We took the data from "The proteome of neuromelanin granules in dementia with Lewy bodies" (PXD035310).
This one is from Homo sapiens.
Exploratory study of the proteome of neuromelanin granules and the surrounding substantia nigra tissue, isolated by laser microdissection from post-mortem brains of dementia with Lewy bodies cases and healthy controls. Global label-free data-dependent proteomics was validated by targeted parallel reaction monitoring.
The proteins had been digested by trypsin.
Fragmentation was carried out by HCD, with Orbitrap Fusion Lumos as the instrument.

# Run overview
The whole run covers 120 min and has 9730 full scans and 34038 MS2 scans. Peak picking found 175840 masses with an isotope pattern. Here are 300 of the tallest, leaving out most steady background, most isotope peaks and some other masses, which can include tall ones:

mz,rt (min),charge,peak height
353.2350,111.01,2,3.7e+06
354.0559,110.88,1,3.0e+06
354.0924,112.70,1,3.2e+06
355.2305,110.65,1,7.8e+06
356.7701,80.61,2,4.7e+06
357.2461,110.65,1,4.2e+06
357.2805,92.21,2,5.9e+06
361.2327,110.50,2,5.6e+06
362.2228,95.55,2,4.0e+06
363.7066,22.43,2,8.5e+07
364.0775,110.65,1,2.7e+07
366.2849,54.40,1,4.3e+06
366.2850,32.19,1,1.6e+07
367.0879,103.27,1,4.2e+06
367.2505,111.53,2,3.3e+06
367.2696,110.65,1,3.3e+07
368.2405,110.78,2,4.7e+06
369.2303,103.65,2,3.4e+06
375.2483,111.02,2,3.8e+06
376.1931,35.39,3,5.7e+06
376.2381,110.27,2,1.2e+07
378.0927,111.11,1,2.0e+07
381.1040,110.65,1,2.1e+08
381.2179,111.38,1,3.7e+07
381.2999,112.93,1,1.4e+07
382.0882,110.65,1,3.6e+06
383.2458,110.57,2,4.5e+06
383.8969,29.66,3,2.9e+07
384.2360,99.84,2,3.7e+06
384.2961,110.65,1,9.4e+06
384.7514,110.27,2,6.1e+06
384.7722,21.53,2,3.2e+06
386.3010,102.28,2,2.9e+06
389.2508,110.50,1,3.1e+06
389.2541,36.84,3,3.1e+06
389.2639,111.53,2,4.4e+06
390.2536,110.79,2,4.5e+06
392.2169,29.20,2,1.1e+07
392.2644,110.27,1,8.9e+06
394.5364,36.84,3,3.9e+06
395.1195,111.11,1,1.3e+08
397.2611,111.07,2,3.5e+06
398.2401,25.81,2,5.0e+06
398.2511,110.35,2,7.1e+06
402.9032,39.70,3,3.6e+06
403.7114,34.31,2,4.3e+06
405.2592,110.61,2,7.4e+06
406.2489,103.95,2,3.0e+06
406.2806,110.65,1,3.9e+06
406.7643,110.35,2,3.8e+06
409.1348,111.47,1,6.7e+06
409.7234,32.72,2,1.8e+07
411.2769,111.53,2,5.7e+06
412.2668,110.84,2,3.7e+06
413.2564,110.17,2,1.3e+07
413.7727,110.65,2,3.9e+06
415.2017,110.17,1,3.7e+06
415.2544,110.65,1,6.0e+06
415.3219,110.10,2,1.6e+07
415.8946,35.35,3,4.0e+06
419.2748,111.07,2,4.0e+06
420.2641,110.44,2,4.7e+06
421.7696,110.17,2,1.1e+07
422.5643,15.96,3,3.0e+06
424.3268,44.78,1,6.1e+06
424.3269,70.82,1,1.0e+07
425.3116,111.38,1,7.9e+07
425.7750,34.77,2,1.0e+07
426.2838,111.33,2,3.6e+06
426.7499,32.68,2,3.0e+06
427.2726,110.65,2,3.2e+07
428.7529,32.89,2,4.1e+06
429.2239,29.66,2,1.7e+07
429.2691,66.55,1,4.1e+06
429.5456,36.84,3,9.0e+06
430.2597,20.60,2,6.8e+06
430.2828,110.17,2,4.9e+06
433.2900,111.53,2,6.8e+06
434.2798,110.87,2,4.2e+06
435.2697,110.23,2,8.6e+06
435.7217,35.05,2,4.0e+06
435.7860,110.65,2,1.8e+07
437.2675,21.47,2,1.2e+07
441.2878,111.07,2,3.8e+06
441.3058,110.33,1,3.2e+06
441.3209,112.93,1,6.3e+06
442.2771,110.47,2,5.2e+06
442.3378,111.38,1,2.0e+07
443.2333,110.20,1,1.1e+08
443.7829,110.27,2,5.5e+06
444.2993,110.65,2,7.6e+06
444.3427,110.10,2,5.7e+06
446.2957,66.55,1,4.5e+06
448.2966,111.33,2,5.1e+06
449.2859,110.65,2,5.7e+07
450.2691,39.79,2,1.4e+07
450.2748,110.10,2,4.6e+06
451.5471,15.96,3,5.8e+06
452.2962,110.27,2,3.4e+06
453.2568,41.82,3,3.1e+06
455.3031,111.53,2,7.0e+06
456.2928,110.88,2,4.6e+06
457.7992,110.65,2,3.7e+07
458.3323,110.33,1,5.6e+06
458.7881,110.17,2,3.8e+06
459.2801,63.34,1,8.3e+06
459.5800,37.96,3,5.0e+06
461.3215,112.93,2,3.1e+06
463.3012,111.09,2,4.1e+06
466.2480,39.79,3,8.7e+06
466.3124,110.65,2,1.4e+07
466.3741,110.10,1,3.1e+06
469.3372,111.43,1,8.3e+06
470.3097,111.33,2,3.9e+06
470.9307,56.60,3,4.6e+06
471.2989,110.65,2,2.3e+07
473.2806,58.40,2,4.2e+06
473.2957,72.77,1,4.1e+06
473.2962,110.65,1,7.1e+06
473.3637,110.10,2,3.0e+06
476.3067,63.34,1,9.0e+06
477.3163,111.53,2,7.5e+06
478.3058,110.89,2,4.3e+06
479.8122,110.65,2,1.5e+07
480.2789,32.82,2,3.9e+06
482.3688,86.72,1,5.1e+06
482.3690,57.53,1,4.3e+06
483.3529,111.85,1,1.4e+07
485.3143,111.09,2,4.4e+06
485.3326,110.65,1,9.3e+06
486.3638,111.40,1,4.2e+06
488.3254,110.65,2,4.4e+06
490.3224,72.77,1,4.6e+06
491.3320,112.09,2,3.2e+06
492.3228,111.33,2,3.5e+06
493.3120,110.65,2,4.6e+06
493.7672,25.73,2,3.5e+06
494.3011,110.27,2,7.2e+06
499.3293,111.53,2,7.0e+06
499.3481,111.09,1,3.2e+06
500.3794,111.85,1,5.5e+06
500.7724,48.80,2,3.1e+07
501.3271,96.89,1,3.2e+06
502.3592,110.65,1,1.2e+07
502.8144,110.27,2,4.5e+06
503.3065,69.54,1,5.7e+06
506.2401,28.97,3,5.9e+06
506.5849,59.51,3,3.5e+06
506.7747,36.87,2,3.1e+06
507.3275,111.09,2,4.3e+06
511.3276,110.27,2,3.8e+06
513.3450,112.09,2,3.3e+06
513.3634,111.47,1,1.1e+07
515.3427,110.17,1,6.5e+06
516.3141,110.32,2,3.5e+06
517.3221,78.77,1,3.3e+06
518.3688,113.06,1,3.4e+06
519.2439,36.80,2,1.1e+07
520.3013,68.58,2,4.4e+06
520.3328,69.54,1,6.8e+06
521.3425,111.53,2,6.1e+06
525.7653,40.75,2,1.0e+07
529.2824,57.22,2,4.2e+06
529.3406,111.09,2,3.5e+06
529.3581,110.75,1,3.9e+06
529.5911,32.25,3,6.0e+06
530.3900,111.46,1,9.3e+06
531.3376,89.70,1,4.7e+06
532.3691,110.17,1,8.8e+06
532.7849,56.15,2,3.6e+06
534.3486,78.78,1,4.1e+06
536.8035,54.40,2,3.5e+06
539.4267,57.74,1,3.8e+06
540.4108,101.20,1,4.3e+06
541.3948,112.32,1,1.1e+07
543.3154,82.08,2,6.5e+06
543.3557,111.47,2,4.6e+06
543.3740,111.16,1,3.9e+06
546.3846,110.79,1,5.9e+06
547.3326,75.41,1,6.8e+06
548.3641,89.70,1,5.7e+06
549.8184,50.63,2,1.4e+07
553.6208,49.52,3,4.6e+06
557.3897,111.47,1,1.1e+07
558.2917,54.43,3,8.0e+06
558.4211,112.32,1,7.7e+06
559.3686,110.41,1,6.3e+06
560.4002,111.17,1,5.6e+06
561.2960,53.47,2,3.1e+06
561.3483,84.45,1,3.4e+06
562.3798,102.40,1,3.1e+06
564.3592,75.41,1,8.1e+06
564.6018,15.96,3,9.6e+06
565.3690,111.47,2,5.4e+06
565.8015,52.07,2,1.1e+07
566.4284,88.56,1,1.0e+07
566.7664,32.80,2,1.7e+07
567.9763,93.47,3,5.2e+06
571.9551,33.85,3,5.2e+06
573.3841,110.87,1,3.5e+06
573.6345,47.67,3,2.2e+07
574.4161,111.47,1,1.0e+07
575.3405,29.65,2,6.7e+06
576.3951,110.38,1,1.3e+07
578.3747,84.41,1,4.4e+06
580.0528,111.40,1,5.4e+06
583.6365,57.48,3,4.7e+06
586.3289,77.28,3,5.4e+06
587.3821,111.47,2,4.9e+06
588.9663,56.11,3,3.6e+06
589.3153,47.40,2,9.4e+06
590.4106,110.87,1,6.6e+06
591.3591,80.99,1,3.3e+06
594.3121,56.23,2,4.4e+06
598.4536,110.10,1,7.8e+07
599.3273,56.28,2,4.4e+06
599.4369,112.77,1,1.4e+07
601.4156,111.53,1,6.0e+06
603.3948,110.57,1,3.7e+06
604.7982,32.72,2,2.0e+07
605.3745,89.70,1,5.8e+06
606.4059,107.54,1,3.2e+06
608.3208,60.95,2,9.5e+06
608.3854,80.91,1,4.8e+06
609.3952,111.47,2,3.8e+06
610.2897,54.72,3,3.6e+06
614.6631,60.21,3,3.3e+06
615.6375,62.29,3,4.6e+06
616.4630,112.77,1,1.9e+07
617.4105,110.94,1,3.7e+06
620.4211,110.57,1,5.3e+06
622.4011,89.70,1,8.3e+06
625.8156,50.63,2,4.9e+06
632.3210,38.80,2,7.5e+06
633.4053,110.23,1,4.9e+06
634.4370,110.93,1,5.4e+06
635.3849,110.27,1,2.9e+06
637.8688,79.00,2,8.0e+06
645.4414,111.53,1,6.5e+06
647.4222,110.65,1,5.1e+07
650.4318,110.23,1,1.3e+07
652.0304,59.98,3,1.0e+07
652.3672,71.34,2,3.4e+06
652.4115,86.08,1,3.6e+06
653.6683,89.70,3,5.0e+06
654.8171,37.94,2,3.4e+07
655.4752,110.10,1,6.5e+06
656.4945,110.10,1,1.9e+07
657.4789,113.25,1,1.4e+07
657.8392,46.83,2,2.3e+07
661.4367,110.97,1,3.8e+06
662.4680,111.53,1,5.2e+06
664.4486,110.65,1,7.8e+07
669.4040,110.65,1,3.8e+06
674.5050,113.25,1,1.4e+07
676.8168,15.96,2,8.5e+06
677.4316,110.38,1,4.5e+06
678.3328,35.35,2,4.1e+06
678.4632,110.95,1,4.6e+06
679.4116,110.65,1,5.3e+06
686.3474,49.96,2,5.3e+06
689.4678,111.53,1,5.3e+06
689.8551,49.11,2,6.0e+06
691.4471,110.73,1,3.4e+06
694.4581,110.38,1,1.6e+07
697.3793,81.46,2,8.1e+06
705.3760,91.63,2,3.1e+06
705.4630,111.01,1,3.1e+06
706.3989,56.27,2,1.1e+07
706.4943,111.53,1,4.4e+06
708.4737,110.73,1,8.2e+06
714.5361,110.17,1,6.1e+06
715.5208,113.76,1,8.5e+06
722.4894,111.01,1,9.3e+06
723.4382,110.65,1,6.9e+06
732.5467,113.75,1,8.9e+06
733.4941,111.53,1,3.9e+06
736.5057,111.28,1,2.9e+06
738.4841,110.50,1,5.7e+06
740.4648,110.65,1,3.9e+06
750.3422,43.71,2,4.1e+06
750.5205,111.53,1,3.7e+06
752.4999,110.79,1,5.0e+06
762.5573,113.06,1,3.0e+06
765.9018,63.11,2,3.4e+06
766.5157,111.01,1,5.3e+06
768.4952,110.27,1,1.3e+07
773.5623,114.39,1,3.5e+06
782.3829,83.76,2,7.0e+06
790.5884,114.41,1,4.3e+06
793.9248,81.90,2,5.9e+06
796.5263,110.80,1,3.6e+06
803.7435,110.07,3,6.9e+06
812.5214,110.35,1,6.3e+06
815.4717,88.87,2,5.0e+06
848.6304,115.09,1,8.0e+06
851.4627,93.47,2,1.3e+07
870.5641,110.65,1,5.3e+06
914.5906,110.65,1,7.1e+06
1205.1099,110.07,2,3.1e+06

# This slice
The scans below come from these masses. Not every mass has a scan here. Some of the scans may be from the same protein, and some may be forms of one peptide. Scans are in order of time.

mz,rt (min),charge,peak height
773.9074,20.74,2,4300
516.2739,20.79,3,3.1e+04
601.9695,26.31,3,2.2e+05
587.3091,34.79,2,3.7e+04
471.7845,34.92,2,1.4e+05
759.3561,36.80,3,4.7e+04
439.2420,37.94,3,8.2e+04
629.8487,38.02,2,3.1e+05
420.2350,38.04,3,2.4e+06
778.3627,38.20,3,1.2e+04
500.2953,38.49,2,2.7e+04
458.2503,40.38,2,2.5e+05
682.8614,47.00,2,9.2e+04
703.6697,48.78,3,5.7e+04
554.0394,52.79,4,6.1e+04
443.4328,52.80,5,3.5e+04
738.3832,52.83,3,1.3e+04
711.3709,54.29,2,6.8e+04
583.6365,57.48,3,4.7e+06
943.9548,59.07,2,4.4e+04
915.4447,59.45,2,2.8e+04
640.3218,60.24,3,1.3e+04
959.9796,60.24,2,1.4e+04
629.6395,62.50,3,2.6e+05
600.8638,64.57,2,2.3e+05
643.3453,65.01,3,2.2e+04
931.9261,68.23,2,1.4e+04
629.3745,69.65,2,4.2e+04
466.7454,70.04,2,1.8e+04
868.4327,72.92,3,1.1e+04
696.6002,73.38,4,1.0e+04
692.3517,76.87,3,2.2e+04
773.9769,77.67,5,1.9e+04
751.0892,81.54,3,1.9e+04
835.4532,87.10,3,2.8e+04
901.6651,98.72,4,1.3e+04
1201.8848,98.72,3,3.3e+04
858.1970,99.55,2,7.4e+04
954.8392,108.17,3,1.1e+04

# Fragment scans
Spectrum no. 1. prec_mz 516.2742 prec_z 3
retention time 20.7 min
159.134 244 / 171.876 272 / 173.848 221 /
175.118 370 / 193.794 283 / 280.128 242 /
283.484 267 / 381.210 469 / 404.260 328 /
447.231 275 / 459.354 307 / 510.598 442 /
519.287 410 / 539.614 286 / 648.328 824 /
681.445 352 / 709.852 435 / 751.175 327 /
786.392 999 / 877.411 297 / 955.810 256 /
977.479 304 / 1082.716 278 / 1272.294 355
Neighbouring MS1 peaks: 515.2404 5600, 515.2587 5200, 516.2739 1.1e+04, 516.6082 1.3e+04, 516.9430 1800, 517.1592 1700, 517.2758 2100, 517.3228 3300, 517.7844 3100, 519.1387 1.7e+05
Marked peaks: 175.118 y1; 404.260 y3; 519.287 y4; 648.328 y5; 381.210 y6 2+; 977.479 y8; 709.852 y13 2+; 786.392 b8; 510.598 precursor-NH3 3+
Suggested sequence: KGPSTVTDLEDTKR
Assignment confidence: firm

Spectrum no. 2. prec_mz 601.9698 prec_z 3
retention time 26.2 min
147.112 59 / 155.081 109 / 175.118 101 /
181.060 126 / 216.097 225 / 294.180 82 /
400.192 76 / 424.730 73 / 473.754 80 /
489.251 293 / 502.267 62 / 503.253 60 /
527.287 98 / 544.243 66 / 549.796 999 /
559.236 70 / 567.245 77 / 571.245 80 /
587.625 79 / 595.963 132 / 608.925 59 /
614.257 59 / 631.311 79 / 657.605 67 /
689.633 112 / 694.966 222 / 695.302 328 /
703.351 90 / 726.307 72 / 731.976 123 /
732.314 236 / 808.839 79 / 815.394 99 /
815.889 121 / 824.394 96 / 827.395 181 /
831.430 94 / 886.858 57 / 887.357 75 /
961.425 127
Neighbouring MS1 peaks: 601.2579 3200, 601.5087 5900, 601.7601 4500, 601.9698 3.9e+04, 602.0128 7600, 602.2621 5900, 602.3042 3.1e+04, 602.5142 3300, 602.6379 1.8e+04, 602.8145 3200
Marked peaks: 175.118 y1; 424.730 y7 2+; 489.251 y8 2+; 400.192 b3; 827.395 b7; 815.394 b14 2+; 502.267 y4-NH3; 631.311 y5-NH3; 831.430 y7-NH3; 595.963 precursor-H2O 3+; 815.889 b14 2+ M+1
Suggested sequence: (+57.02)-RADQLADESLESTRR
Assignment confidence: speculative
Lower-ranked matches: RAD(+57.02)QLADESLESTRR [speculative]

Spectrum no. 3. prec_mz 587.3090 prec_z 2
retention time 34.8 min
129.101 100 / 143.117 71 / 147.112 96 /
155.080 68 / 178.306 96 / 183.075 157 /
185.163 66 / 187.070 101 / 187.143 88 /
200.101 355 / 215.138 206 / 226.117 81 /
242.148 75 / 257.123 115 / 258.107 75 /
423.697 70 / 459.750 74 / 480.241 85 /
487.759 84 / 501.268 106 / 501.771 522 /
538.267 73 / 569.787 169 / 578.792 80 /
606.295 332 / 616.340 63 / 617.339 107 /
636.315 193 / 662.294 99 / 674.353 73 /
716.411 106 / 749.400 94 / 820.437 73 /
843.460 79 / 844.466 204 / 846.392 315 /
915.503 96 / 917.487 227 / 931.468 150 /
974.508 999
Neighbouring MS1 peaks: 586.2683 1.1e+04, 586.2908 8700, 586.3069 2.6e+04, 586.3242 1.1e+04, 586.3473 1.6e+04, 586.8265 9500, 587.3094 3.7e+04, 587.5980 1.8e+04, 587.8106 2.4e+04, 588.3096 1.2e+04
Marked peaks: 147.112 y1; 636.315 y6; 749.400 y7; 820.437 y8; 917.487 y9; 974.508 y10; 487.759 y10 2+; 200.101 b2; 257.123 b3; 129.101 y1-H2O; 183.075 b2-NH3; 578.792 precursor-NH3 2+; 226.117 int. GPA
Suggested sequence: AQGPAIDLSSSK
Assignment confidence: firm

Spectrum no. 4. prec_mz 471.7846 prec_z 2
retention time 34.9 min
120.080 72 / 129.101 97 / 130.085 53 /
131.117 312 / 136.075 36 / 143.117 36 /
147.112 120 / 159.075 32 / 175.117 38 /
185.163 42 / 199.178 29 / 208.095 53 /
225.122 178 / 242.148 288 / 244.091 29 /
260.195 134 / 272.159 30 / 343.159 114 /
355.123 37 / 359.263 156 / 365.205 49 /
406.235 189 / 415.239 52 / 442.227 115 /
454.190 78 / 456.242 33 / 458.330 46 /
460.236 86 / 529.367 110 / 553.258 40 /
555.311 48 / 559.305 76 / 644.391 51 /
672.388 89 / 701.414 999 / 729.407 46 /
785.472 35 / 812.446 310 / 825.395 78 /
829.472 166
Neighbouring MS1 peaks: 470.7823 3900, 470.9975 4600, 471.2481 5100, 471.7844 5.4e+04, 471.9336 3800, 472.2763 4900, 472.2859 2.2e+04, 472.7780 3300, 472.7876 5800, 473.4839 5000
Marked peaks: 147.112 y1; 260.195 y2; 359.263 y3; 458.330 y4; 529.367 y5; 644.391 y6; 701.414 y7; 829.472 y8; 415.239 y8 2+; 242.148 b2; 129.101 y1-H2O; 130.085 y1-NH3; 812.446 y8-NH3; 406.235 y8-H2O 2+; 225.122 b2-NH3; 244.091 int. GDA; 343.159 int. GDAV
Suggested sequence: LQGDAVVLK
Assignment confidence: firm
Looks chimeric with: SAILVPSEK (2+), giving 159.075 b2; 272.159 b3; 460.236 y4; 559.305 y5; 672.388 y6; 785.472 y7

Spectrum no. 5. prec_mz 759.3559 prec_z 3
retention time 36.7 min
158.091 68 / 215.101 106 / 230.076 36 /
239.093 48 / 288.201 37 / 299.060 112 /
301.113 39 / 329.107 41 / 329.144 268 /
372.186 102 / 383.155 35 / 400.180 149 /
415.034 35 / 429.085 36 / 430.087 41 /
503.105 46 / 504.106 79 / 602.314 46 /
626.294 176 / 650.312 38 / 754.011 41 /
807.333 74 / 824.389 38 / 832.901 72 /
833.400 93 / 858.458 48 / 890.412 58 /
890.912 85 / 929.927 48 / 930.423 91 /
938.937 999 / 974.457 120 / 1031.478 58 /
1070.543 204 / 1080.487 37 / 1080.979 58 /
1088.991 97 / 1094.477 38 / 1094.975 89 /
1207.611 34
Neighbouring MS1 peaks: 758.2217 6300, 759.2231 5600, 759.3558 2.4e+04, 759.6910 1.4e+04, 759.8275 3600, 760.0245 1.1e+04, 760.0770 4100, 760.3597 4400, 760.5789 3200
Marked peaks: 288.201 y2; 858.458 y7; 1070.543 y9; 1207.611 y10; 832.901 y14 2+; 890.412 y15 2+; 938.937 y16 2+; 974.457 y17 2+; 1031.478 y18 2+; 1088.991 y19 2+; 215.101 b2; 329.144 b3; 400.180 b4; 158.091 y1-NH3; 824.389 y14-NH3 2+; 929.927 y16-H2O 2+; 1080.487 y19-NH3 2+; 383.155 b4-NH3; 372.186 a4; 230.076 int. DN; 301.113 int. DNA; 833.400 y14 2+ M+1; 890.912 y15 2+ M+1; 930.423 y16-H2O 2+ M+1
Suggested sequence: VDNAPDQQNSHPDLAQEEIR
Assignment confidence: firm

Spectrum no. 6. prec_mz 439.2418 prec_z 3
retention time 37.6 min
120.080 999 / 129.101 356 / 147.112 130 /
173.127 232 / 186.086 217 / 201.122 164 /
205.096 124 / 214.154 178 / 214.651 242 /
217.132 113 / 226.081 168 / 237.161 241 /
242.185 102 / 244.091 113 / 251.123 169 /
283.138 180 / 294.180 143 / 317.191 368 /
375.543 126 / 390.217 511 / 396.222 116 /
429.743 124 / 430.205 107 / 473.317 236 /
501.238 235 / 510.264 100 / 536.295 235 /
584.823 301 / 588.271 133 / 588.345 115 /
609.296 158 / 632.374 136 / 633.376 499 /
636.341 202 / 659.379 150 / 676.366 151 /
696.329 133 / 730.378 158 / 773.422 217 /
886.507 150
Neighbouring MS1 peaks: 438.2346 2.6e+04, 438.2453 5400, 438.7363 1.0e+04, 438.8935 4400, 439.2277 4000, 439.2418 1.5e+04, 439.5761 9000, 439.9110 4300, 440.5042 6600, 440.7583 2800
Marked peaks: nothing assigned
Suggested sequence: not identified

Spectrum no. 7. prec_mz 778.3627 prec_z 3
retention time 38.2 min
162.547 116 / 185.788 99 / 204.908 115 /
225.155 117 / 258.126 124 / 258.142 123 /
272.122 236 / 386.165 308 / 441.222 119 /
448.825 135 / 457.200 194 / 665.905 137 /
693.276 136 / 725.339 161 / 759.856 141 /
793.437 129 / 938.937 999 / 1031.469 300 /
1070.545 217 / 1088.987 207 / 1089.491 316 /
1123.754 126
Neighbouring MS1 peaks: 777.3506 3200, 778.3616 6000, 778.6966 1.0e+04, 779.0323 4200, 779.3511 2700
Marked peaks: 1070.545 y9; 938.937 y16 2+; 1031.469 y18 2+; 1088.987 y19 2+; 272.122 b2; 386.165 b3; 457.200 b4; 759.856 y13-H2O 2+; 1089.491 y19 2+ M+1
Suggested sequence: (+57.02)-VDNAPDQQNSHPDLAQEEIR
Assignment confidence: speculative

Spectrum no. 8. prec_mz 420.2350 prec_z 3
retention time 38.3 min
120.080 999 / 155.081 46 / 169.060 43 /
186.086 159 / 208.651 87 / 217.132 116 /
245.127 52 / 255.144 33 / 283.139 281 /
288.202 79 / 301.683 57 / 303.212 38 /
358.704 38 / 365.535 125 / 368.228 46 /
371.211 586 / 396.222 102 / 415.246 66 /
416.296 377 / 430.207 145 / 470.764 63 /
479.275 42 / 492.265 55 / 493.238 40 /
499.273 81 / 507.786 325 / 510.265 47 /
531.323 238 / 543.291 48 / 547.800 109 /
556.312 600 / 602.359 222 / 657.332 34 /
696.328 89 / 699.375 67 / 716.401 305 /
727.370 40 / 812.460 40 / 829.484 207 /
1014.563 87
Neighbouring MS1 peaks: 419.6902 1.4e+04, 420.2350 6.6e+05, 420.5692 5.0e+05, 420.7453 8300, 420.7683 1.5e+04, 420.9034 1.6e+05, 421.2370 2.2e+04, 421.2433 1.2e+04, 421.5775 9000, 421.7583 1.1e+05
Marked peaks: 303.212 y2; 416.296 y3; 208.651 y3 2+; 531.323 y4; 602.359 y5; 301.683 y5 2+; 716.401 y6; 358.704 y6 2+; 829.484 y7; 415.246 y7 2+; 479.275 y8 2+; 1014.563 y9; 507.786 y9 2+; 556.312 y10 2+; 371.211 y10 3+; 245.127 b2; 430.207 b4; 543.291 b5; 657.332 b6; 699.375 y6-NH3; 812.460 y7-NH3; 470.764 y8-NH3 2+; 499.273 y9-NH3 2+; 217.132 a2; 155.081 int. PG; 186.086 int. GQ; 283.139 int. PGQ; 396.222 int. PGQL; 510.265 int. PGQLN; 120.080 Imm-F
Suggested sequence: FPGQLNADLRK
Assignment confidence: firm

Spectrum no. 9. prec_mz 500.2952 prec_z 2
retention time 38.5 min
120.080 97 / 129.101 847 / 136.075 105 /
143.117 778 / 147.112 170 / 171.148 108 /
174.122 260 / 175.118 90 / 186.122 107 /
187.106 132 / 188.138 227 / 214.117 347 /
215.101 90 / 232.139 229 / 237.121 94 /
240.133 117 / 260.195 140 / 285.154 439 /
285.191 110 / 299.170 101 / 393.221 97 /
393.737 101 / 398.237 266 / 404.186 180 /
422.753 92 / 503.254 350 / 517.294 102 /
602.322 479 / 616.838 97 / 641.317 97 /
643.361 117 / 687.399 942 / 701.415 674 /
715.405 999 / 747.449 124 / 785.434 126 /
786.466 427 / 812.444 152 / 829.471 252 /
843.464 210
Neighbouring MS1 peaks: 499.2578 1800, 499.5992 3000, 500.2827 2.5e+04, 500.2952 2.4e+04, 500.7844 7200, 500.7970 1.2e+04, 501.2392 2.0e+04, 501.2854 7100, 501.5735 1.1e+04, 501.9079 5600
Compared with scan 4, the neutral mass is about 57.02 Da heavier. Shared peaks include scan 4's y1, y2, y7 and y8. Shifted by that mass: scan 4's b2 to 299.170.
Marked peaks: 147.112 y1; 260.195 y2; 701.415 y7; 829.471 y8; 299.170 b2; 641.317 b6; 129.101 y1-H2O; 812.444 y8-NH3; 143.117 a1
Suggested sequence: (+57.02)-LQGDAVVLK
Assignment confidence: good

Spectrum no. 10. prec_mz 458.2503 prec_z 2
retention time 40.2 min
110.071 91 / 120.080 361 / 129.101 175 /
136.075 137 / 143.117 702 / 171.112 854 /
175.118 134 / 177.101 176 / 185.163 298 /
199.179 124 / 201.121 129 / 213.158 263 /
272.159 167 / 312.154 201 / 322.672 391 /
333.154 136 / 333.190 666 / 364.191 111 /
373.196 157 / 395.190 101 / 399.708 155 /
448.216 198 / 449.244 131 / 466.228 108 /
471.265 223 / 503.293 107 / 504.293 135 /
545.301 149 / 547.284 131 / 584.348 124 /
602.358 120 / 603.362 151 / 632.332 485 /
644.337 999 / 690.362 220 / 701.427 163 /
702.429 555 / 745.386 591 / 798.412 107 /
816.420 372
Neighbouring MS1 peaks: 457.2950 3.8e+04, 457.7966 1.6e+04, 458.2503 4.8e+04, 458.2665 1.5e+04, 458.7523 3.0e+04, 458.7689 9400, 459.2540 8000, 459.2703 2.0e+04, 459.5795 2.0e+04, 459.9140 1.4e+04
Marked peaks: 333.190 y2; 448.216 y3; 547.284 y4; 644.337 y5; 322.672 y5 2+; 745.386 y6; 373.196 y6 2+; 816.420 y7; 171.112 b2; 272.159 b3; 129.101 y1-H2O; 364.191 y6-H2O 2+; 798.412 y7-H2O; 399.708 y7-H2O 2+; 143.117 a2; 449.244 precursor-H2O 2+; 312.154 int. PVD
Suggested sequence: VATPVDWK
Assignment confidence: firm

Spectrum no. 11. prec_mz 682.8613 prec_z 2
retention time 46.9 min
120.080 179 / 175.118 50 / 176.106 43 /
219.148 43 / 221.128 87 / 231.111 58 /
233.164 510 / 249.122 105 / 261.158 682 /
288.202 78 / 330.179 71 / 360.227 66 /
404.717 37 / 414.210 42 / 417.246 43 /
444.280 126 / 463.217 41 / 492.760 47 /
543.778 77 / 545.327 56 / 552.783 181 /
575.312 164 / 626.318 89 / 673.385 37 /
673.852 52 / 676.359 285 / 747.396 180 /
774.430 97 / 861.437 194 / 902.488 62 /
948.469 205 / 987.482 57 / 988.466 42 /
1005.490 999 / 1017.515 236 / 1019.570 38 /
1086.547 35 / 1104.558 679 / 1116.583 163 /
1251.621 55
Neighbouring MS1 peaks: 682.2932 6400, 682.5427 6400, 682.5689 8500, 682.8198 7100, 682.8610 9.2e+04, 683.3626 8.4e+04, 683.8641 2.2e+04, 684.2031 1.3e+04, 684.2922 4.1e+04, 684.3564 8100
Marked peaks: 175.118 y1; 288.202 y2; 575.312 y5; 676.359 y6; 747.396 y7; 861.437 y8; 1005.490 y10; 1104.558 y11; 552.783 y11 2+; 1251.621 y12; 626.318 y12 2+; 261.158 b2; 360.227 b3; 417.246 b4; 948.469 b10; 987.482 y10-H2O; 988.466 y10-NH3; 1086.547 y11-H2O; 543.778 y11-H2O 2+; 233.164 a2; 673.852 precursor-H2O 2+; 120.080 Imm-F
Suggested sequence: IFVGSNATGTELR
Assignment confidence: firm

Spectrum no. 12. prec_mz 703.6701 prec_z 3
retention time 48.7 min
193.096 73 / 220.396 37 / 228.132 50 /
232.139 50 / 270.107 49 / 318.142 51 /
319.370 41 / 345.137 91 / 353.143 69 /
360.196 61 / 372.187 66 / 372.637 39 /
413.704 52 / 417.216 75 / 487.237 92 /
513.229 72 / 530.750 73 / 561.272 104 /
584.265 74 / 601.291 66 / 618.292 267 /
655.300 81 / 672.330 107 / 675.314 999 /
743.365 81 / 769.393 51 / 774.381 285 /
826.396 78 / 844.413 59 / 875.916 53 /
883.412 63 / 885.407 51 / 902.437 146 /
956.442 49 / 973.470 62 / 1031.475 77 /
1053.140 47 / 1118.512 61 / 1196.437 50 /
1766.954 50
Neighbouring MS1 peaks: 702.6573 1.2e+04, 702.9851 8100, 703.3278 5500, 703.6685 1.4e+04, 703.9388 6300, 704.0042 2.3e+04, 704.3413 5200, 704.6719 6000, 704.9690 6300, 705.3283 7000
Marked peaks: 232.139 y2; 360.196 y4; 417.216 y5; 561.272 y7; 618.292 y8; 675.314 y9; 774.381 y10; 902.437 y11; 1031.475 y12; 1118.512 y13; 601.291 b6; 672.330 b7; 743.365 b8; 844.413 b9; 885.407 y11-NH3; 270.107 b2-NH3; 513.229 b5-NH3; 584.265 b6-NH3; 655.300 b7-NH3; 826.396 b9-H2O; 973.470 b10-H2O; 228.132 int. QV; 345.137 int. SEQ
Suggested sequence: (+57.02)-QTTAAAAATFSEQVGGGSGGAGR
Assignment confidence: fair

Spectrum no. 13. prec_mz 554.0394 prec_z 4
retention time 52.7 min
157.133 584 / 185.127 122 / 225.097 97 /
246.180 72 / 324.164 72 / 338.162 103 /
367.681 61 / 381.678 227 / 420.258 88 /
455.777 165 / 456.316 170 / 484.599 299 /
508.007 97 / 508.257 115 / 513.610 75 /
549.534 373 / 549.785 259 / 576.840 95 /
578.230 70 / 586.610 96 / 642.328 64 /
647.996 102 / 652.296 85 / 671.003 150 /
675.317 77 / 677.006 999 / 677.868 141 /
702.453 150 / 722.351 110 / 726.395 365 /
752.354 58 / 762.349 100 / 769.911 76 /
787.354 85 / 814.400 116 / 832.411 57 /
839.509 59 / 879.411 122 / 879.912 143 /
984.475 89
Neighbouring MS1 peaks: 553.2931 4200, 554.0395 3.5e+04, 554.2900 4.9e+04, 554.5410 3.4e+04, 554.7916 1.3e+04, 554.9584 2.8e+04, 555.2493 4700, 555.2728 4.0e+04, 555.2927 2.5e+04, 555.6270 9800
Marked peaks: 246.180 y2; 456.316 y4; 702.453 y6; 839.509 y7; 420.258 y7 2+; 455.777 y8 2+; 576.840 y10 2+; 677.868 y12 2+; 726.395 y13 2+; 484.599 y13 3+; 769.911 y14 2+; 513.610 y14 3+; 647.996 y17 3+; 677.006 y18 3+; 508.007 y18 4+; 185.127 b2; 675.317 b6; 338.162 b6 2+; 762.349 b7; 381.678 b7 2+; 652.296 b12 2+; 879.411 b16 2+; 586.610 b16 3+; 984.475 b18 2+; 157.133 a2; 549.534 precursor-H2O 4+; 549.785 precursor-NH3 4+; 225.097 int. SH; 508.257 y18 4+ M+1; 879.912 b16 2+ M+1
Suggested sequence: AISHEHSPSDLEAHFVPLVK
Assignment confidence: firm

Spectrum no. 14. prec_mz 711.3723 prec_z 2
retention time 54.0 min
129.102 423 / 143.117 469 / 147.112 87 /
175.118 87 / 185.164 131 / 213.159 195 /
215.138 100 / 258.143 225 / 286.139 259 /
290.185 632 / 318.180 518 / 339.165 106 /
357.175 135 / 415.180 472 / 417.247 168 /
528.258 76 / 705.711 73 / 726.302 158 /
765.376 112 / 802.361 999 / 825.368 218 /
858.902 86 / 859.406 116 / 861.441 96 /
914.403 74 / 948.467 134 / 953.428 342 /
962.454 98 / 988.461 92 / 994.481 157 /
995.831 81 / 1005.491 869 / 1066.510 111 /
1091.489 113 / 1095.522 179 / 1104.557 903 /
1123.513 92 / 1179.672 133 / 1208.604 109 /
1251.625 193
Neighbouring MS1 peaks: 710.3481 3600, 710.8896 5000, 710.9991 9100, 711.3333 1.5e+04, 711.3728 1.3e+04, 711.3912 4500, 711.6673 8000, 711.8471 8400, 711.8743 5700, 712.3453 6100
Relative to scan 11, this peptide measures about 57.02 Da heavier. Recurring here: scan 11's y1, y8, y11 and y12. Moved by the same mass: that scan's b2 to 318.180, b3 to 417.247, b10 to 1005.491.
Marked peaks: 175.118 y1; 861.441 y8; 948.467 y9; 1104.557 y11; 1251.625 y12; 318.180 b2; 417.247 b3; 1005.491 b10; 988.461 b10-NH3; 143.117 a1; 290.185 a2
Suggested sequence: (+57.02)-IFVGSNATGTELR
Assignment confidence: fair

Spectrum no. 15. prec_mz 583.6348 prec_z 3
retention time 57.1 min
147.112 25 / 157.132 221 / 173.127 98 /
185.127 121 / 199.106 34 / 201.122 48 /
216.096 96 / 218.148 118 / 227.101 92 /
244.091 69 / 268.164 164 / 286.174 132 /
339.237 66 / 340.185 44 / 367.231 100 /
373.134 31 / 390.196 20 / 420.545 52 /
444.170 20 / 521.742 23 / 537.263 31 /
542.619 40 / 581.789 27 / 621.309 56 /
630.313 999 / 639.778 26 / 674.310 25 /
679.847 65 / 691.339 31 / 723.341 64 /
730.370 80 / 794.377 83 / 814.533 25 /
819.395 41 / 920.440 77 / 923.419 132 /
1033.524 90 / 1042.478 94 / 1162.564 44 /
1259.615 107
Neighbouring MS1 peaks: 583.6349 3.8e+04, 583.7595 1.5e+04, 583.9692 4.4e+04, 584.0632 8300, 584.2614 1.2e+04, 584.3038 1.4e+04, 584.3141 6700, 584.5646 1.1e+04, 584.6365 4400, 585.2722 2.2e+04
Marked peaks: 147.112 y1; 218.148 y2; 390.196 y3; 537.263 y4; 185.127 b2; 286.174 b3; 201.122 y2-NH3; 674.310 y11-NH3 2+; 268.164 b3-H2O; 367.231 b4-H2O; 157.132 a2; 340.185 int. PEL
Suggested sequence: ALTVPELTQQMFD(+57.02)AK
Assignment confidence: tentative

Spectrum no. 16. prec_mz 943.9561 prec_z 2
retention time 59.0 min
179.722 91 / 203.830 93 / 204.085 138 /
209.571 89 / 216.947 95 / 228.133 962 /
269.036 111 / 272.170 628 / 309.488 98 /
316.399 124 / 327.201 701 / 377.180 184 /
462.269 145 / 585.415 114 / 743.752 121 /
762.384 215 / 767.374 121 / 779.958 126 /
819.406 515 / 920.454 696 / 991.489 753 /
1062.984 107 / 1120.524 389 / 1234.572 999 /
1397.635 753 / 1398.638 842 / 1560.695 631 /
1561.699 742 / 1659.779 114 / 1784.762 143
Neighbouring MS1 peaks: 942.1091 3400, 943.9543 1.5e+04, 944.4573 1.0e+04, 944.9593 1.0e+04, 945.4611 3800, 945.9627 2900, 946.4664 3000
Marked peaks: nothing assigned
Suggested sequence: unknown

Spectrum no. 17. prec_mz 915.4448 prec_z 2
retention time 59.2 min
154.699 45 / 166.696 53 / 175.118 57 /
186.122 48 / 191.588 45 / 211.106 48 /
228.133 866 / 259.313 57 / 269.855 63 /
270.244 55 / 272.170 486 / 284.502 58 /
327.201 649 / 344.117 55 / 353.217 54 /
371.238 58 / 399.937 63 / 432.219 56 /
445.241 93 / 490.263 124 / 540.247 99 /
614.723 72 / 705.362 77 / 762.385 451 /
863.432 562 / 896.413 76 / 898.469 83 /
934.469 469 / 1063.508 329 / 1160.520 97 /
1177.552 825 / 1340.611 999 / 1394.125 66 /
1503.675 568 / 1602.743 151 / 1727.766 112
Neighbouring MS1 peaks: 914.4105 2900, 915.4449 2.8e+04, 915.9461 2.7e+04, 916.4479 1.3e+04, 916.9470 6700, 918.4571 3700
Marked peaks: 175.118 y1; 272.170 y2; 371.238 y3; 705.362 y6; 762.385 y7; 863.432 y8; 432.219 y8 2+; 934.469 y9; 1063.508 y10; 1177.552 y11; 1340.611 y12; 1503.675 y13; 1602.743 y14; 228.133 b2; 327.201 b3; 490.263 b4; 896.413 b7; 1160.520 y11-NH3; 211.106 b2-NH3
Suggested sequence: INVYYNEATGGNYVPR
Assignment confidence: firm

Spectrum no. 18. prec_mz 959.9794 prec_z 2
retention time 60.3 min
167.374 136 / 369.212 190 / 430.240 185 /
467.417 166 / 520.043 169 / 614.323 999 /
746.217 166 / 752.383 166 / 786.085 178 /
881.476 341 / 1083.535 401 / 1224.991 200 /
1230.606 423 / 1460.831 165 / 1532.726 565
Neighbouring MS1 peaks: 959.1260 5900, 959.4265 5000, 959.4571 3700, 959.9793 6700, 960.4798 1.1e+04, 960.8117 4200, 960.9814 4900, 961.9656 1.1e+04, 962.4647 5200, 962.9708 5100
Marked peaks: 430.240 y4; 614.323 y6; 881.476 y9; 1083.535 y11; 1230.606 y12; 1532.726 y15; 369.212 b4-H2O
Suggested sequence: ISSVSSQFSDGPIPSPSAR
Assignment confidence: good

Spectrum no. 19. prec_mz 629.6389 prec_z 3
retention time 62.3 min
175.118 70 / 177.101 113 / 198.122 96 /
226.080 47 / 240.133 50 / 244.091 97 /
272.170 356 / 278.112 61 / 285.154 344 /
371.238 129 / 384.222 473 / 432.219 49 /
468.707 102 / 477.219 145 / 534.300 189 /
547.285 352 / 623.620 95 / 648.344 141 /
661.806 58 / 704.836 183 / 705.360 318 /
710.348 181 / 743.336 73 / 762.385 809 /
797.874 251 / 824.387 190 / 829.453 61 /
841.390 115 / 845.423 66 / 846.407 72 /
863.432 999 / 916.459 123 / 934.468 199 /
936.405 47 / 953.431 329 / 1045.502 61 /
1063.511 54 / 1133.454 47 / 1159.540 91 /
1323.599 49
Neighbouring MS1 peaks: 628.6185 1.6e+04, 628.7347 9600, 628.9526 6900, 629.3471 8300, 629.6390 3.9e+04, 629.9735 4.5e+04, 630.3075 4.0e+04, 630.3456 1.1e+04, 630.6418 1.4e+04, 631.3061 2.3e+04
Compared with scan 17, the neutral mass is about 57.02 Da heavier. The peaks in common include that scan's y2, y3, y6, y7, y8, y8 2+, y9 and y10. Shifted by that mass: that scan's b2 to 285.154, b3 to 384.222, b4 to 547.285, b7 to 953.431.
Marked peaks: 175.118 y1; 272.170 y2; 371.238 y3; 534.300 y4; 648.344 y5; 705.360 y6; 762.385 y7; 863.432 y8; 432.219 y8 2+; 934.468 y9; 1063.511 y10; 285.154 b2; 384.222 b3; 547.285 b4; 710.348 b5; 824.387 b6; 953.431 b7; 845.423 y8-H2O; 846.407 y8-NH3; 916.459 y9-H2O; 1045.502 y10-H2O; 1159.540 y11-H2O; 1323.599 y12-NH3; 661.806 y12-H2O 2+; 743.336 y13-H2O 2+; 936.405 b7-NH3; 226.080 int. NE-H2O; 244.091 int. NE; 278.112 int. YN
Suggested sequence: (+57.02)-INVYYNEATGGNYVPR
Assignment confidence: fair

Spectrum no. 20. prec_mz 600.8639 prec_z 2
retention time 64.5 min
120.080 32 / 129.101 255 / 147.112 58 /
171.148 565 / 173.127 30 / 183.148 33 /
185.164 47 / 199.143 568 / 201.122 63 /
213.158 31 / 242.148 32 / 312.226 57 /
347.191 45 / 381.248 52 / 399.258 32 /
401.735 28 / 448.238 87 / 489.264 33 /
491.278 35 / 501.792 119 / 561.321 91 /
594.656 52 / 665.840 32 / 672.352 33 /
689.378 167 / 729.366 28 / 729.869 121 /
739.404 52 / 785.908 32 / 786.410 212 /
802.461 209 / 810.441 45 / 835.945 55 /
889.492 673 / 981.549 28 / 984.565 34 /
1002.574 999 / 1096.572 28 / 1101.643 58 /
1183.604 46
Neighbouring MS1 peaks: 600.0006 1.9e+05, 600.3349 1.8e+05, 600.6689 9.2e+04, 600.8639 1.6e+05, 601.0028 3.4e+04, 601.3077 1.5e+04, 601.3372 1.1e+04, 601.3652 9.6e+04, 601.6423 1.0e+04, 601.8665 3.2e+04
Marked peaks: 147.112 y1; 347.191 y3; 448.238 y4; 561.321 y5; 689.378 y6; 802.461 y7; 401.735 y7 2+; 889.492 y8; 1002.574 y9; 501.792 y9 2+; 1101.643 y10; 199.143 b2; 312.226 b3; 399.258 b4; 129.101 y1-H2O; 672.352 y6-NH3; 984.565 y9-H2O; 381.248 b4-H2O; 171.148 a2; 173.127 int. IS-CO; 185.164 int. VI-CO; 201.122 int. IS; 213.158 int. VI; 242.148 int. LQ
Suggested sequence: VVISLQLTAEK
Assignment confidence: firm

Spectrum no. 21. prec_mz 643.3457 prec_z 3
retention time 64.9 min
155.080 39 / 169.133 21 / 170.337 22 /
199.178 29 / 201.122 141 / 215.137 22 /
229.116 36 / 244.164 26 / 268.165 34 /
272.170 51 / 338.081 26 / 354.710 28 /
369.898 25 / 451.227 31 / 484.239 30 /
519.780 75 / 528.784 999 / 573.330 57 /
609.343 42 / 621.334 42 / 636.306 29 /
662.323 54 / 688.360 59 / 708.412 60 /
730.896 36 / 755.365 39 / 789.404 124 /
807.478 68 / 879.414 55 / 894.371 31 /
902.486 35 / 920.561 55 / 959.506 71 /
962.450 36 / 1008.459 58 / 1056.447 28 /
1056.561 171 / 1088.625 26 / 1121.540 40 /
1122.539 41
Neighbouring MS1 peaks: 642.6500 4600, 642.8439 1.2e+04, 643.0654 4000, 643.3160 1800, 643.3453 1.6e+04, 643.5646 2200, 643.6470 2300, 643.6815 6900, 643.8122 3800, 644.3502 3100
Marked peaks: 451.227 y3; 621.334 y5; 879.414 y7; 1008.459 y8; 1121.540 y9; 609.343 b5; 708.412 b6; 354.710 b6 2+; 807.478 b7; 920.561 b8; 1122.539 y9 M+1
Suggested sequence: RPINQVVLEEEAVEFR
Assignment confidence: good
Looks chimeric with: DIPGLTDTTVPR (2+), giving 229.116 b2; 272.170 y2; 573.330 y5; 688.360 y6; 789.404 y7; 902.486 y8; 959.506 y9; 1056.561 y10

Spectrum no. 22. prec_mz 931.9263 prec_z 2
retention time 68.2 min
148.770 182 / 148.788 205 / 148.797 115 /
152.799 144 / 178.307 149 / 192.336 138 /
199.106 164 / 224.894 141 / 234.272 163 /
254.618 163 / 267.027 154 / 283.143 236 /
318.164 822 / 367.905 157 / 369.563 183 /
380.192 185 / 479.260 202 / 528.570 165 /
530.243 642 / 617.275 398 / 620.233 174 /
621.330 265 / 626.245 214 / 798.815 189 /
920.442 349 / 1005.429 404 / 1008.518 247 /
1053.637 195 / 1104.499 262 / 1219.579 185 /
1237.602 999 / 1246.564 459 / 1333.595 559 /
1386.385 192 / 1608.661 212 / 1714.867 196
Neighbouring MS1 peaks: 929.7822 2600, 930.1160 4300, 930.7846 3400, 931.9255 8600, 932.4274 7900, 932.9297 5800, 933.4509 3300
Marked peaks: 318.164 y3; 530.243 y5; 617.275 y6; 1237.602 y13; 626.245 b5; 1005.429 b9; 1104.499 b10; 1246.564 b12; 1333.595 b13; 1219.579 y13-H2O; 283.143 a2; 199.106 int. PT; 380.192 int. PPGQ; 479.260 int. PPGQV
Suggested sequence: YFEADPPGQVAASPDPTT
Assignment confidence: good

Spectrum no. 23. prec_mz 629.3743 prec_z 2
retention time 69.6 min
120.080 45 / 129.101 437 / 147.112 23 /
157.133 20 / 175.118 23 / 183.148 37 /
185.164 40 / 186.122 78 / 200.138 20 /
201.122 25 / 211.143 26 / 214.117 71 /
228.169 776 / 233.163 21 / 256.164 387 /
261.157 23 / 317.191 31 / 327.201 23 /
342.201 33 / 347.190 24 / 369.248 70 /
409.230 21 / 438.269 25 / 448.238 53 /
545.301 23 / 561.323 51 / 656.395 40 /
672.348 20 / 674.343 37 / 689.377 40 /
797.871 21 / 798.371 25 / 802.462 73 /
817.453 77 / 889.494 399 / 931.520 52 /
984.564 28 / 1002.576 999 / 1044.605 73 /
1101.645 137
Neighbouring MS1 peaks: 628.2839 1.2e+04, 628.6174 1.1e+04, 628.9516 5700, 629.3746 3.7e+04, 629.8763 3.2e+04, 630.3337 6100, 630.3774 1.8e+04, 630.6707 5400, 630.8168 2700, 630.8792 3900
Compared with scan 20, this peptide measures about 57.02 Da heavier. Shared peaks include scan 20's y3, y4, y5, y6, y7, y8, y9 and y10. Moved by the same mass: scan 20's b2 to 256.164, b3 to 369.248.
Marked peaks: 147.112 y1; 347.190 y3; 448.238 y4; 561.323 y5; 689.377 y6; 802.462 y7; 889.494 y8; 1002.576 y9; 1101.645 y10; 256.164 b2; 369.248 b3; 672.348 y6-NH3; 984.564 y9-H2O; 438.269 b4-H2O; 129.101 a1; 228.169 a2; 201.122 int. IS
Suggested sequence: (+57.02)-VVISLQLTAEK
Assignment confidence: fair

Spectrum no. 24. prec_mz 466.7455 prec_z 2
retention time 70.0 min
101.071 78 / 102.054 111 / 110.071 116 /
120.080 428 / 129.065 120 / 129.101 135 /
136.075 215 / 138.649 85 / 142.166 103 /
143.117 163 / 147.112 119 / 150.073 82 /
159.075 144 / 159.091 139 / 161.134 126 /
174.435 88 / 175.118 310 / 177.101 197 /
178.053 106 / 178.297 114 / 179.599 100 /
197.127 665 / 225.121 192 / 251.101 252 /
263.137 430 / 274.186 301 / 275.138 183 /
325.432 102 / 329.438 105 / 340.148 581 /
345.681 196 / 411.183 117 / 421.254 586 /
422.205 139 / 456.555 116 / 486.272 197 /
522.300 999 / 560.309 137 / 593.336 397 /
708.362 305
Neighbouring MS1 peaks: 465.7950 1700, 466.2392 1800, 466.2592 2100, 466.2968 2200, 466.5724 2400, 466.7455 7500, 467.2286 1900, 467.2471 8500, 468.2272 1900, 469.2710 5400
Marked peaks: 175.118 y1; 274.186 y2; 421.254 y3; 522.300 y4; 593.336 y5; 708.362 y6; 225.121 b2; 340.148 b3; 411.183 b4; 345.681 y6-H2O 2+; 197.127 a2; 101.071 Imm-Q; 120.080 Imm-F
Suggested sequence: (-17.03)-QIDATFVR
Assignment confidence: firm

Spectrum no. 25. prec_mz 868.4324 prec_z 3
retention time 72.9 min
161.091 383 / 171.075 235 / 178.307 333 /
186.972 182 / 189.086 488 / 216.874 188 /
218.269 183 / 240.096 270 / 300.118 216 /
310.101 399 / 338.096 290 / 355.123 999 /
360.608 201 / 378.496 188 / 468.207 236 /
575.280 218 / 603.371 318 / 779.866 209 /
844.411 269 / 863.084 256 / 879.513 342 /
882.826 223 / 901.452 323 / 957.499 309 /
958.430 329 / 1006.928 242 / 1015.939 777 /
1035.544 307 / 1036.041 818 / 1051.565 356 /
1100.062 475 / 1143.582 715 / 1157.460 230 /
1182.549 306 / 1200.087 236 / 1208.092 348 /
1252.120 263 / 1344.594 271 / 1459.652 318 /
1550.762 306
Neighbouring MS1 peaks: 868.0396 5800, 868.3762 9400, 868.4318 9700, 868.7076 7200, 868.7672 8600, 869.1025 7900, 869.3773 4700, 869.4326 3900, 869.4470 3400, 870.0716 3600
Marked peaks: 603.371 y5; 879.513 y7; 1051.565 y9; 1550.762 y14; 844.411 y15 2+; 957.499 y17 2+; 1035.544 y19 2+; 1100.062 y20 2+; 1143.582 y21 2+; 1208.092 y22 2+; 189.086 b2; 171.075 b2-H2O; 300.118 b3-H2O; 161.091 a2
Suggested sequence: TSESEGVILHGEGQQGDYITLELK
Assignment confidence: good

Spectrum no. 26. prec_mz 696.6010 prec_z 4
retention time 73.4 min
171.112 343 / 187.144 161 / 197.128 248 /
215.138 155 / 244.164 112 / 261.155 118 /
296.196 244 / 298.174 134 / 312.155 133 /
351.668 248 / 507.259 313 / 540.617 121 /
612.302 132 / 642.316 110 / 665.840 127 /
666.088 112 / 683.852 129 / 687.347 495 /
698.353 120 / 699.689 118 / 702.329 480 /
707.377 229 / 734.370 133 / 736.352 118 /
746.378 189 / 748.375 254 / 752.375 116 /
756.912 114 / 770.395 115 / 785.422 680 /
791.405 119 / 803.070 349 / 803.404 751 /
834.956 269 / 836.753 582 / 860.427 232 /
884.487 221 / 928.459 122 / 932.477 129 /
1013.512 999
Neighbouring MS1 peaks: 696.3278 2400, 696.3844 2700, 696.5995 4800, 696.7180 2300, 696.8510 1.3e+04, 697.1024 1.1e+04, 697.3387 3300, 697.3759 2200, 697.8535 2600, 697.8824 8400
Marked peaks: 702.329 y6; 351.668 y6 2+; 1013.512 y9; 507.259 y9 2+; 734.370 y19 3+; 171.112 b2; 698.353 y12-H2O 2+; 791.405 y14-H2O 2+; 244.164 a3; 928.459 precursor 3+; 298.174 int. TPV; 312.155 int. PVD
Suggested sequence: VATPVDWKDGDSVM(+57.02)VLPTIPEEEAK
Assignment confidence: speculative
Lower-ranked matches: VATPVDWK(+57.02)DGDSVMVLPTIPEEEAK [speculative]; VATPVDWKD(+57.02)GDSVMVLPTIPEEEAK [speculative]; VATPVDWKDGD(+57.02)SVMVLPTIPEEEAK [speculative]

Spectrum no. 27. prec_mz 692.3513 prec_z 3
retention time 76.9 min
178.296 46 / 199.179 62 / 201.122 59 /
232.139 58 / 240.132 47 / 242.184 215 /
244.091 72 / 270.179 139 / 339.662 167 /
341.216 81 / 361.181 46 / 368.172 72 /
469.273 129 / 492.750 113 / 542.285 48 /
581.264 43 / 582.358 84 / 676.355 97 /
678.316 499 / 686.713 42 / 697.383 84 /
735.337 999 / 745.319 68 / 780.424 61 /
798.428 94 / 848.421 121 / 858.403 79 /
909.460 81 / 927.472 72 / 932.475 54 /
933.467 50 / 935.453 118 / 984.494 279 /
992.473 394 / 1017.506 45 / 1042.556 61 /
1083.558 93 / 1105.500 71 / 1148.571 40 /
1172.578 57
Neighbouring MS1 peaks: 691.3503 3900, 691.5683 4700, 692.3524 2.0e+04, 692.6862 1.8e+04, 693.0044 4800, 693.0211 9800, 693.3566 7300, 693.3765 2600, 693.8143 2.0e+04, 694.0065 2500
Marked peaks: 232.139 y2; 361.181 y3; 581.264 y5; 678.316 y6; 339.662 y6 2+; 735.337 y7; 368.172 y7 2+; 848.421 y8; 935.453 y9; 992.473 y10; 1148.571 y12; 270.179 b2; 341.216 b3; 469.273 b4; 582.358 b5; 697.383 b6; 798.428 b7; 927.472 b8; 984.494 b9; 1083.558 b10; 780.424 b7-H2O; 909.460 b8-H2O; 242.184 a2; 201.122 int. SL
Suggested sequence: (+57.02)-LVAQLDTEGVGSLGPGYEGR
Assignment confidence: tentative

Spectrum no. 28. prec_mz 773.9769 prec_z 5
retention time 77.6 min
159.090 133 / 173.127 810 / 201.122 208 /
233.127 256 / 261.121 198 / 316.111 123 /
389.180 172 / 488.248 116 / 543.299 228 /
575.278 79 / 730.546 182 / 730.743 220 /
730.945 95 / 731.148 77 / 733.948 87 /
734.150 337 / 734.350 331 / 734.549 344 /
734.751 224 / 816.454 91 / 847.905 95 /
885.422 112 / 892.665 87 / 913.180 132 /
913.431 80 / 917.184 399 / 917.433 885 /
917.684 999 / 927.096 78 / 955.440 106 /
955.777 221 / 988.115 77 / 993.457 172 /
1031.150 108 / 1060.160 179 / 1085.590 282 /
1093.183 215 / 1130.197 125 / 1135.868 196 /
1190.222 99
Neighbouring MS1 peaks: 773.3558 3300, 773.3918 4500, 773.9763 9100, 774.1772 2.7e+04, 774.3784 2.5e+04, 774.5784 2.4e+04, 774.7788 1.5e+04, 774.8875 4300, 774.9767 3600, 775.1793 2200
Marked peaks: nothing assigned
Suggested sequence: no confident match

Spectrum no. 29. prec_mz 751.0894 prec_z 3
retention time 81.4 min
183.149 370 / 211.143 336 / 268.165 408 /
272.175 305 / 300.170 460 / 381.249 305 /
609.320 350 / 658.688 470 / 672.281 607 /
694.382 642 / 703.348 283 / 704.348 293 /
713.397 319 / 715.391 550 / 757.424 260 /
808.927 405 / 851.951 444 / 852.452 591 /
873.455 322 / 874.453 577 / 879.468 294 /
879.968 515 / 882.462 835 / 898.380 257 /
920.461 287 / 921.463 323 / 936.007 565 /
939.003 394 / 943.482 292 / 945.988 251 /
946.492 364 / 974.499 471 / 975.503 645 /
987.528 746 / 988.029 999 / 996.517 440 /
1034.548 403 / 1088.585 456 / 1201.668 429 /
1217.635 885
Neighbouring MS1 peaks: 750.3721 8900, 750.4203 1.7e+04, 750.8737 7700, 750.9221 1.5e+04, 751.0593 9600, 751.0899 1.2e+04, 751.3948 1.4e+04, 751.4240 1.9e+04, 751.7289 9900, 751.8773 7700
Marked peaks: 879.468 y15 2+; 936.007 y16 2+; 713.397 y19 3+; 268.165 b3; 381.249 b4; 879.968 y15 2+ M+1
Suggested sequence: IGPILDNSTLQSEVK(+57.02)PILEK
Assignment confidence: speculative
Lower-ranked matches: IGPILDNSTLQSE(+57.02)VKPILEK [speculative]; IGPILD(+57.02)NSTLQSEVKPILEK [speculative]; IGPILDNSTLQSEVKPILE(+57.02)K [speculative]

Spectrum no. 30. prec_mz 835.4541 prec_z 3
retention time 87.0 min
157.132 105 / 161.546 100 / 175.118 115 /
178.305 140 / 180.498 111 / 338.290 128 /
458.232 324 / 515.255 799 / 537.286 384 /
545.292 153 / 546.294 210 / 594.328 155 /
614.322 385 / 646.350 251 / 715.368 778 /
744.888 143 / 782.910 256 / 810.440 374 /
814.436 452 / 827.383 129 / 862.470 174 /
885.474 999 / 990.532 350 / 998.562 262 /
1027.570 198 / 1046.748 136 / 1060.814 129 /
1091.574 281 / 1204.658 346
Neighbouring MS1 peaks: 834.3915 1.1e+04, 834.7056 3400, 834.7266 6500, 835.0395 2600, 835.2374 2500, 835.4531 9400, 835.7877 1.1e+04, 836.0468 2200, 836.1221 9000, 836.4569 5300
Marked peaks: 175.118 y1; 458.232 y4; 515.255 y5; 614.322 y6; 715.368 y7; 814.436 y8; 885.474 y9; 998.562 y10; 862.470 b8; 990.532 b9; 1091.574 b10; 546.294 b10 2+; 1204.658 b11; 646.350 b12 2+; 810.440 b15 2+; 537.286 b10-H2O 2+; 744.888 b14-H2O 2+
Suggested sequence: AVLAH(+57.02)VDVQTLSSQLAVTVGPGER
Assignment confidence: speculative
Lower-ranked matches: AVLAHVD(+57.02)VQTLSSQLAVTVGPGER [speculative]; (+57.02)-AVLAHVDVQTLSSQLAVTVGPGER [speculative]

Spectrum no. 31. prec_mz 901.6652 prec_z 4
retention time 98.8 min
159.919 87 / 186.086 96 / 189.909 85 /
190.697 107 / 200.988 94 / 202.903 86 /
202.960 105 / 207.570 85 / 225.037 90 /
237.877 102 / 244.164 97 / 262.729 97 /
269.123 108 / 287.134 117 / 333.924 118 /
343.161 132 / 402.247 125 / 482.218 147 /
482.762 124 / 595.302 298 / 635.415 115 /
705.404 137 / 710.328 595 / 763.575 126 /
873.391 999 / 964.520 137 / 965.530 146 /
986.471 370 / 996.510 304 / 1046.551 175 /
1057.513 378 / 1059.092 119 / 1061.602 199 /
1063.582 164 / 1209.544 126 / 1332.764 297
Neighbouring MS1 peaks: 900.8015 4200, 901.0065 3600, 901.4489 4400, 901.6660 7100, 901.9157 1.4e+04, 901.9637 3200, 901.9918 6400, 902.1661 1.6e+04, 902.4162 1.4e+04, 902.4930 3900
Marked peaks: 482.218 y3; 595.302 y4; 710.328 y5; 873.391 y6; 986.471 y7; 1057.513 y8; 186.086 b2; 287.134 b3; 964.520 b9; 482.762 b9 2+; 1063.582 b10; 1209.544 b21 2+; 269.123 b3-H2O; 1046.551 b10-NH3; 343.161 int. VEN; 965.530 b9 M+1
Suggested sequence: NATLSVHQLVENTDETYC(+57.02)IDNEALYDIC(+57.02)FR
Assignment confidence: good

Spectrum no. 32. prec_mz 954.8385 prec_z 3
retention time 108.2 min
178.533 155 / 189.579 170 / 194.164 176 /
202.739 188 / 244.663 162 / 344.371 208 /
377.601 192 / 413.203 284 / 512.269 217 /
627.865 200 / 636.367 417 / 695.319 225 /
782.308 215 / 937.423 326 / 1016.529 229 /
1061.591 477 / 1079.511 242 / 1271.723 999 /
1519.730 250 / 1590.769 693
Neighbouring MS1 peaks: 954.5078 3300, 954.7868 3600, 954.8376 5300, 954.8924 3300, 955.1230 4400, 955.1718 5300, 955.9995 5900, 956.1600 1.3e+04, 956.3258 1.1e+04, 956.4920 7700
Marked peaks: nothing assigned
Suggested sequence: unidentified

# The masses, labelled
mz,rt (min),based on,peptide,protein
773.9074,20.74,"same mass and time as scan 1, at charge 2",KGPSTVTDLEDTKR,AP2A2
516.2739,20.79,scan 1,KGPSTVTDLEDTKR,AP2A2
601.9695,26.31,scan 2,(+57.02)-RADQLADESLESTRR (only a guess),"SNAP25, if the peptide is right"
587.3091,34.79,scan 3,AQGPAIDLSSSK,FMNL2
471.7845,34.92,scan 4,LQGDAVVLK,IGSF8
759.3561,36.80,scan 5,VDNAPDQQNSHPDLAQEEIR,CNTNAP2
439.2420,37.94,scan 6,no label,-
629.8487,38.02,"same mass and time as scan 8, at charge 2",FPGQLNADLRK,TUBB4A (or a close relative)
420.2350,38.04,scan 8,FPGQLNADLRK,TUBB4A (or a close relative)
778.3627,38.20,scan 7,(+57.02)-VDNAPDQQNSHPDLAQEEIR (only a guess),"CNTNAP2, if the peptide is right"
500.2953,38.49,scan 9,(+57.02)-LQGDAVVLK,IGSF8
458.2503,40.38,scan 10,VATPVDWK,PRDX6
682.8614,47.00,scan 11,IFVGSNATGTELR,SYT2
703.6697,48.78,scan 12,(+57.02)-QTTAAAAATFSEQVGGGSGGAGR (uncertain),"SYN1, if the peptide is right"
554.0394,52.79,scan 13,AISHEHSPSDLEAHFVPLVK,PPP2R1A
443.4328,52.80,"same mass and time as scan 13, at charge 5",AISHEHSPSDLEAHFVPLVK,PPP2R1A
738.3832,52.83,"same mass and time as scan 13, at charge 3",AISHEHSPSDLEAHFVPLVK,PPP2R1A
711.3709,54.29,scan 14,(+57.02)-IFVGSNATGTELR (uncertain),"SYT2, if the peptide is right"
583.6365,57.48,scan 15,ALTVPELTQQMFD(+57.02)AK (only a guess),"TUBB4A (or a close relative), if the peptide is right"
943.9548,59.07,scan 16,no label,-
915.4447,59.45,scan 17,INVYYNEATGGNYVPR,TUBB4A
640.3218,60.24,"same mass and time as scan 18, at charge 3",ISSVSSQFSDGPIPSPSAR,PTPRN2
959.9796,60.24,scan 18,ISSVSSQFSDGPIPSPSAR,PTPRN2
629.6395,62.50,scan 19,(+57.02)-INVYYNEATGGNYVPR (uncertain),"TUBB4A, if the peptide is right"
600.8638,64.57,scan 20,VVISLQLTAEK,PRDX6
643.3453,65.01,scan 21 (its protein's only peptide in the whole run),RPINQVVLEEEAVEFR,ROBO2 (rests on one peptide)
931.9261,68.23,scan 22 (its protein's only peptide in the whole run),YFEADPPGQVAASPDPTT,DNPH1 (rests on one peptide)
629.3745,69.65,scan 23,(+57.02)-VVISLQLTAEK (uncertain),"PRDX6, if the peptide is right"
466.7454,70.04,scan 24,(-17.03)-QIDATFVR,PPP1R7
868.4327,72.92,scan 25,TSESEGVILHGEGQQGDYITLELK,CNTNAP2
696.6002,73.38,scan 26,VATPVDWKDGDSVM(+57.02)VLPTIPEEEAK (only a guess),"PRDX6, if the peptide is right"
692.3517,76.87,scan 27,(+57.02)-LVAQLDTEGVGSLGPGYEGR (uncertain),"IGSF8, if the peptide is right"
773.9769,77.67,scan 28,no label,-
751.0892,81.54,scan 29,IGPILDNSTLQSEVK(+57.02)PILEK (only a guess),"PPP2R1A, if the peptide is right"
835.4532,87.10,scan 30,AVLAH(+57.02)VDVQTLSSQLAVTVGPGER (only a guess),"IGSF8, if the peptide is right"
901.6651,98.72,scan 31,NATLSVHQLVENTDETYC(+57.02)IDNEALYDIC(+57.02)FR,TUBB4A (or a close relative)
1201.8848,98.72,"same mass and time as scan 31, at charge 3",NATLSVHQLVENTDETYC(+57.02)IDNEALYDIC(+57.02)FR,TUBB4A (or a close relative)
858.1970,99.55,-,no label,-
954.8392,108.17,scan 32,no label,-

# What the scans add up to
- Scans 5 and 25: 2 peptides of Contactin-associated protein-like 2 (CNTNAP2, Q9UHC6). These scans cover residues 218-241 and 1033-1052 of its 1331 residues. Scan 7 may belong here too.
- Scans 8, 17 and 31: 3 peptides of Tubulin beta-4A chain (TUBB4A, P04350). These scans cover residues 47-62, 184-213 and 242-252 of its 444 residues. 2 of the peptides could also come from a close relative. Scans 15 and 19 may belong here too.
- Scans 10 and 20: 2 peptides of Peroxiredoxin-6 (PRDX6, P30041). These scans cover residues 163-173 and 175-182 of its 224 residues. Scans 23 and 26 may belong here too.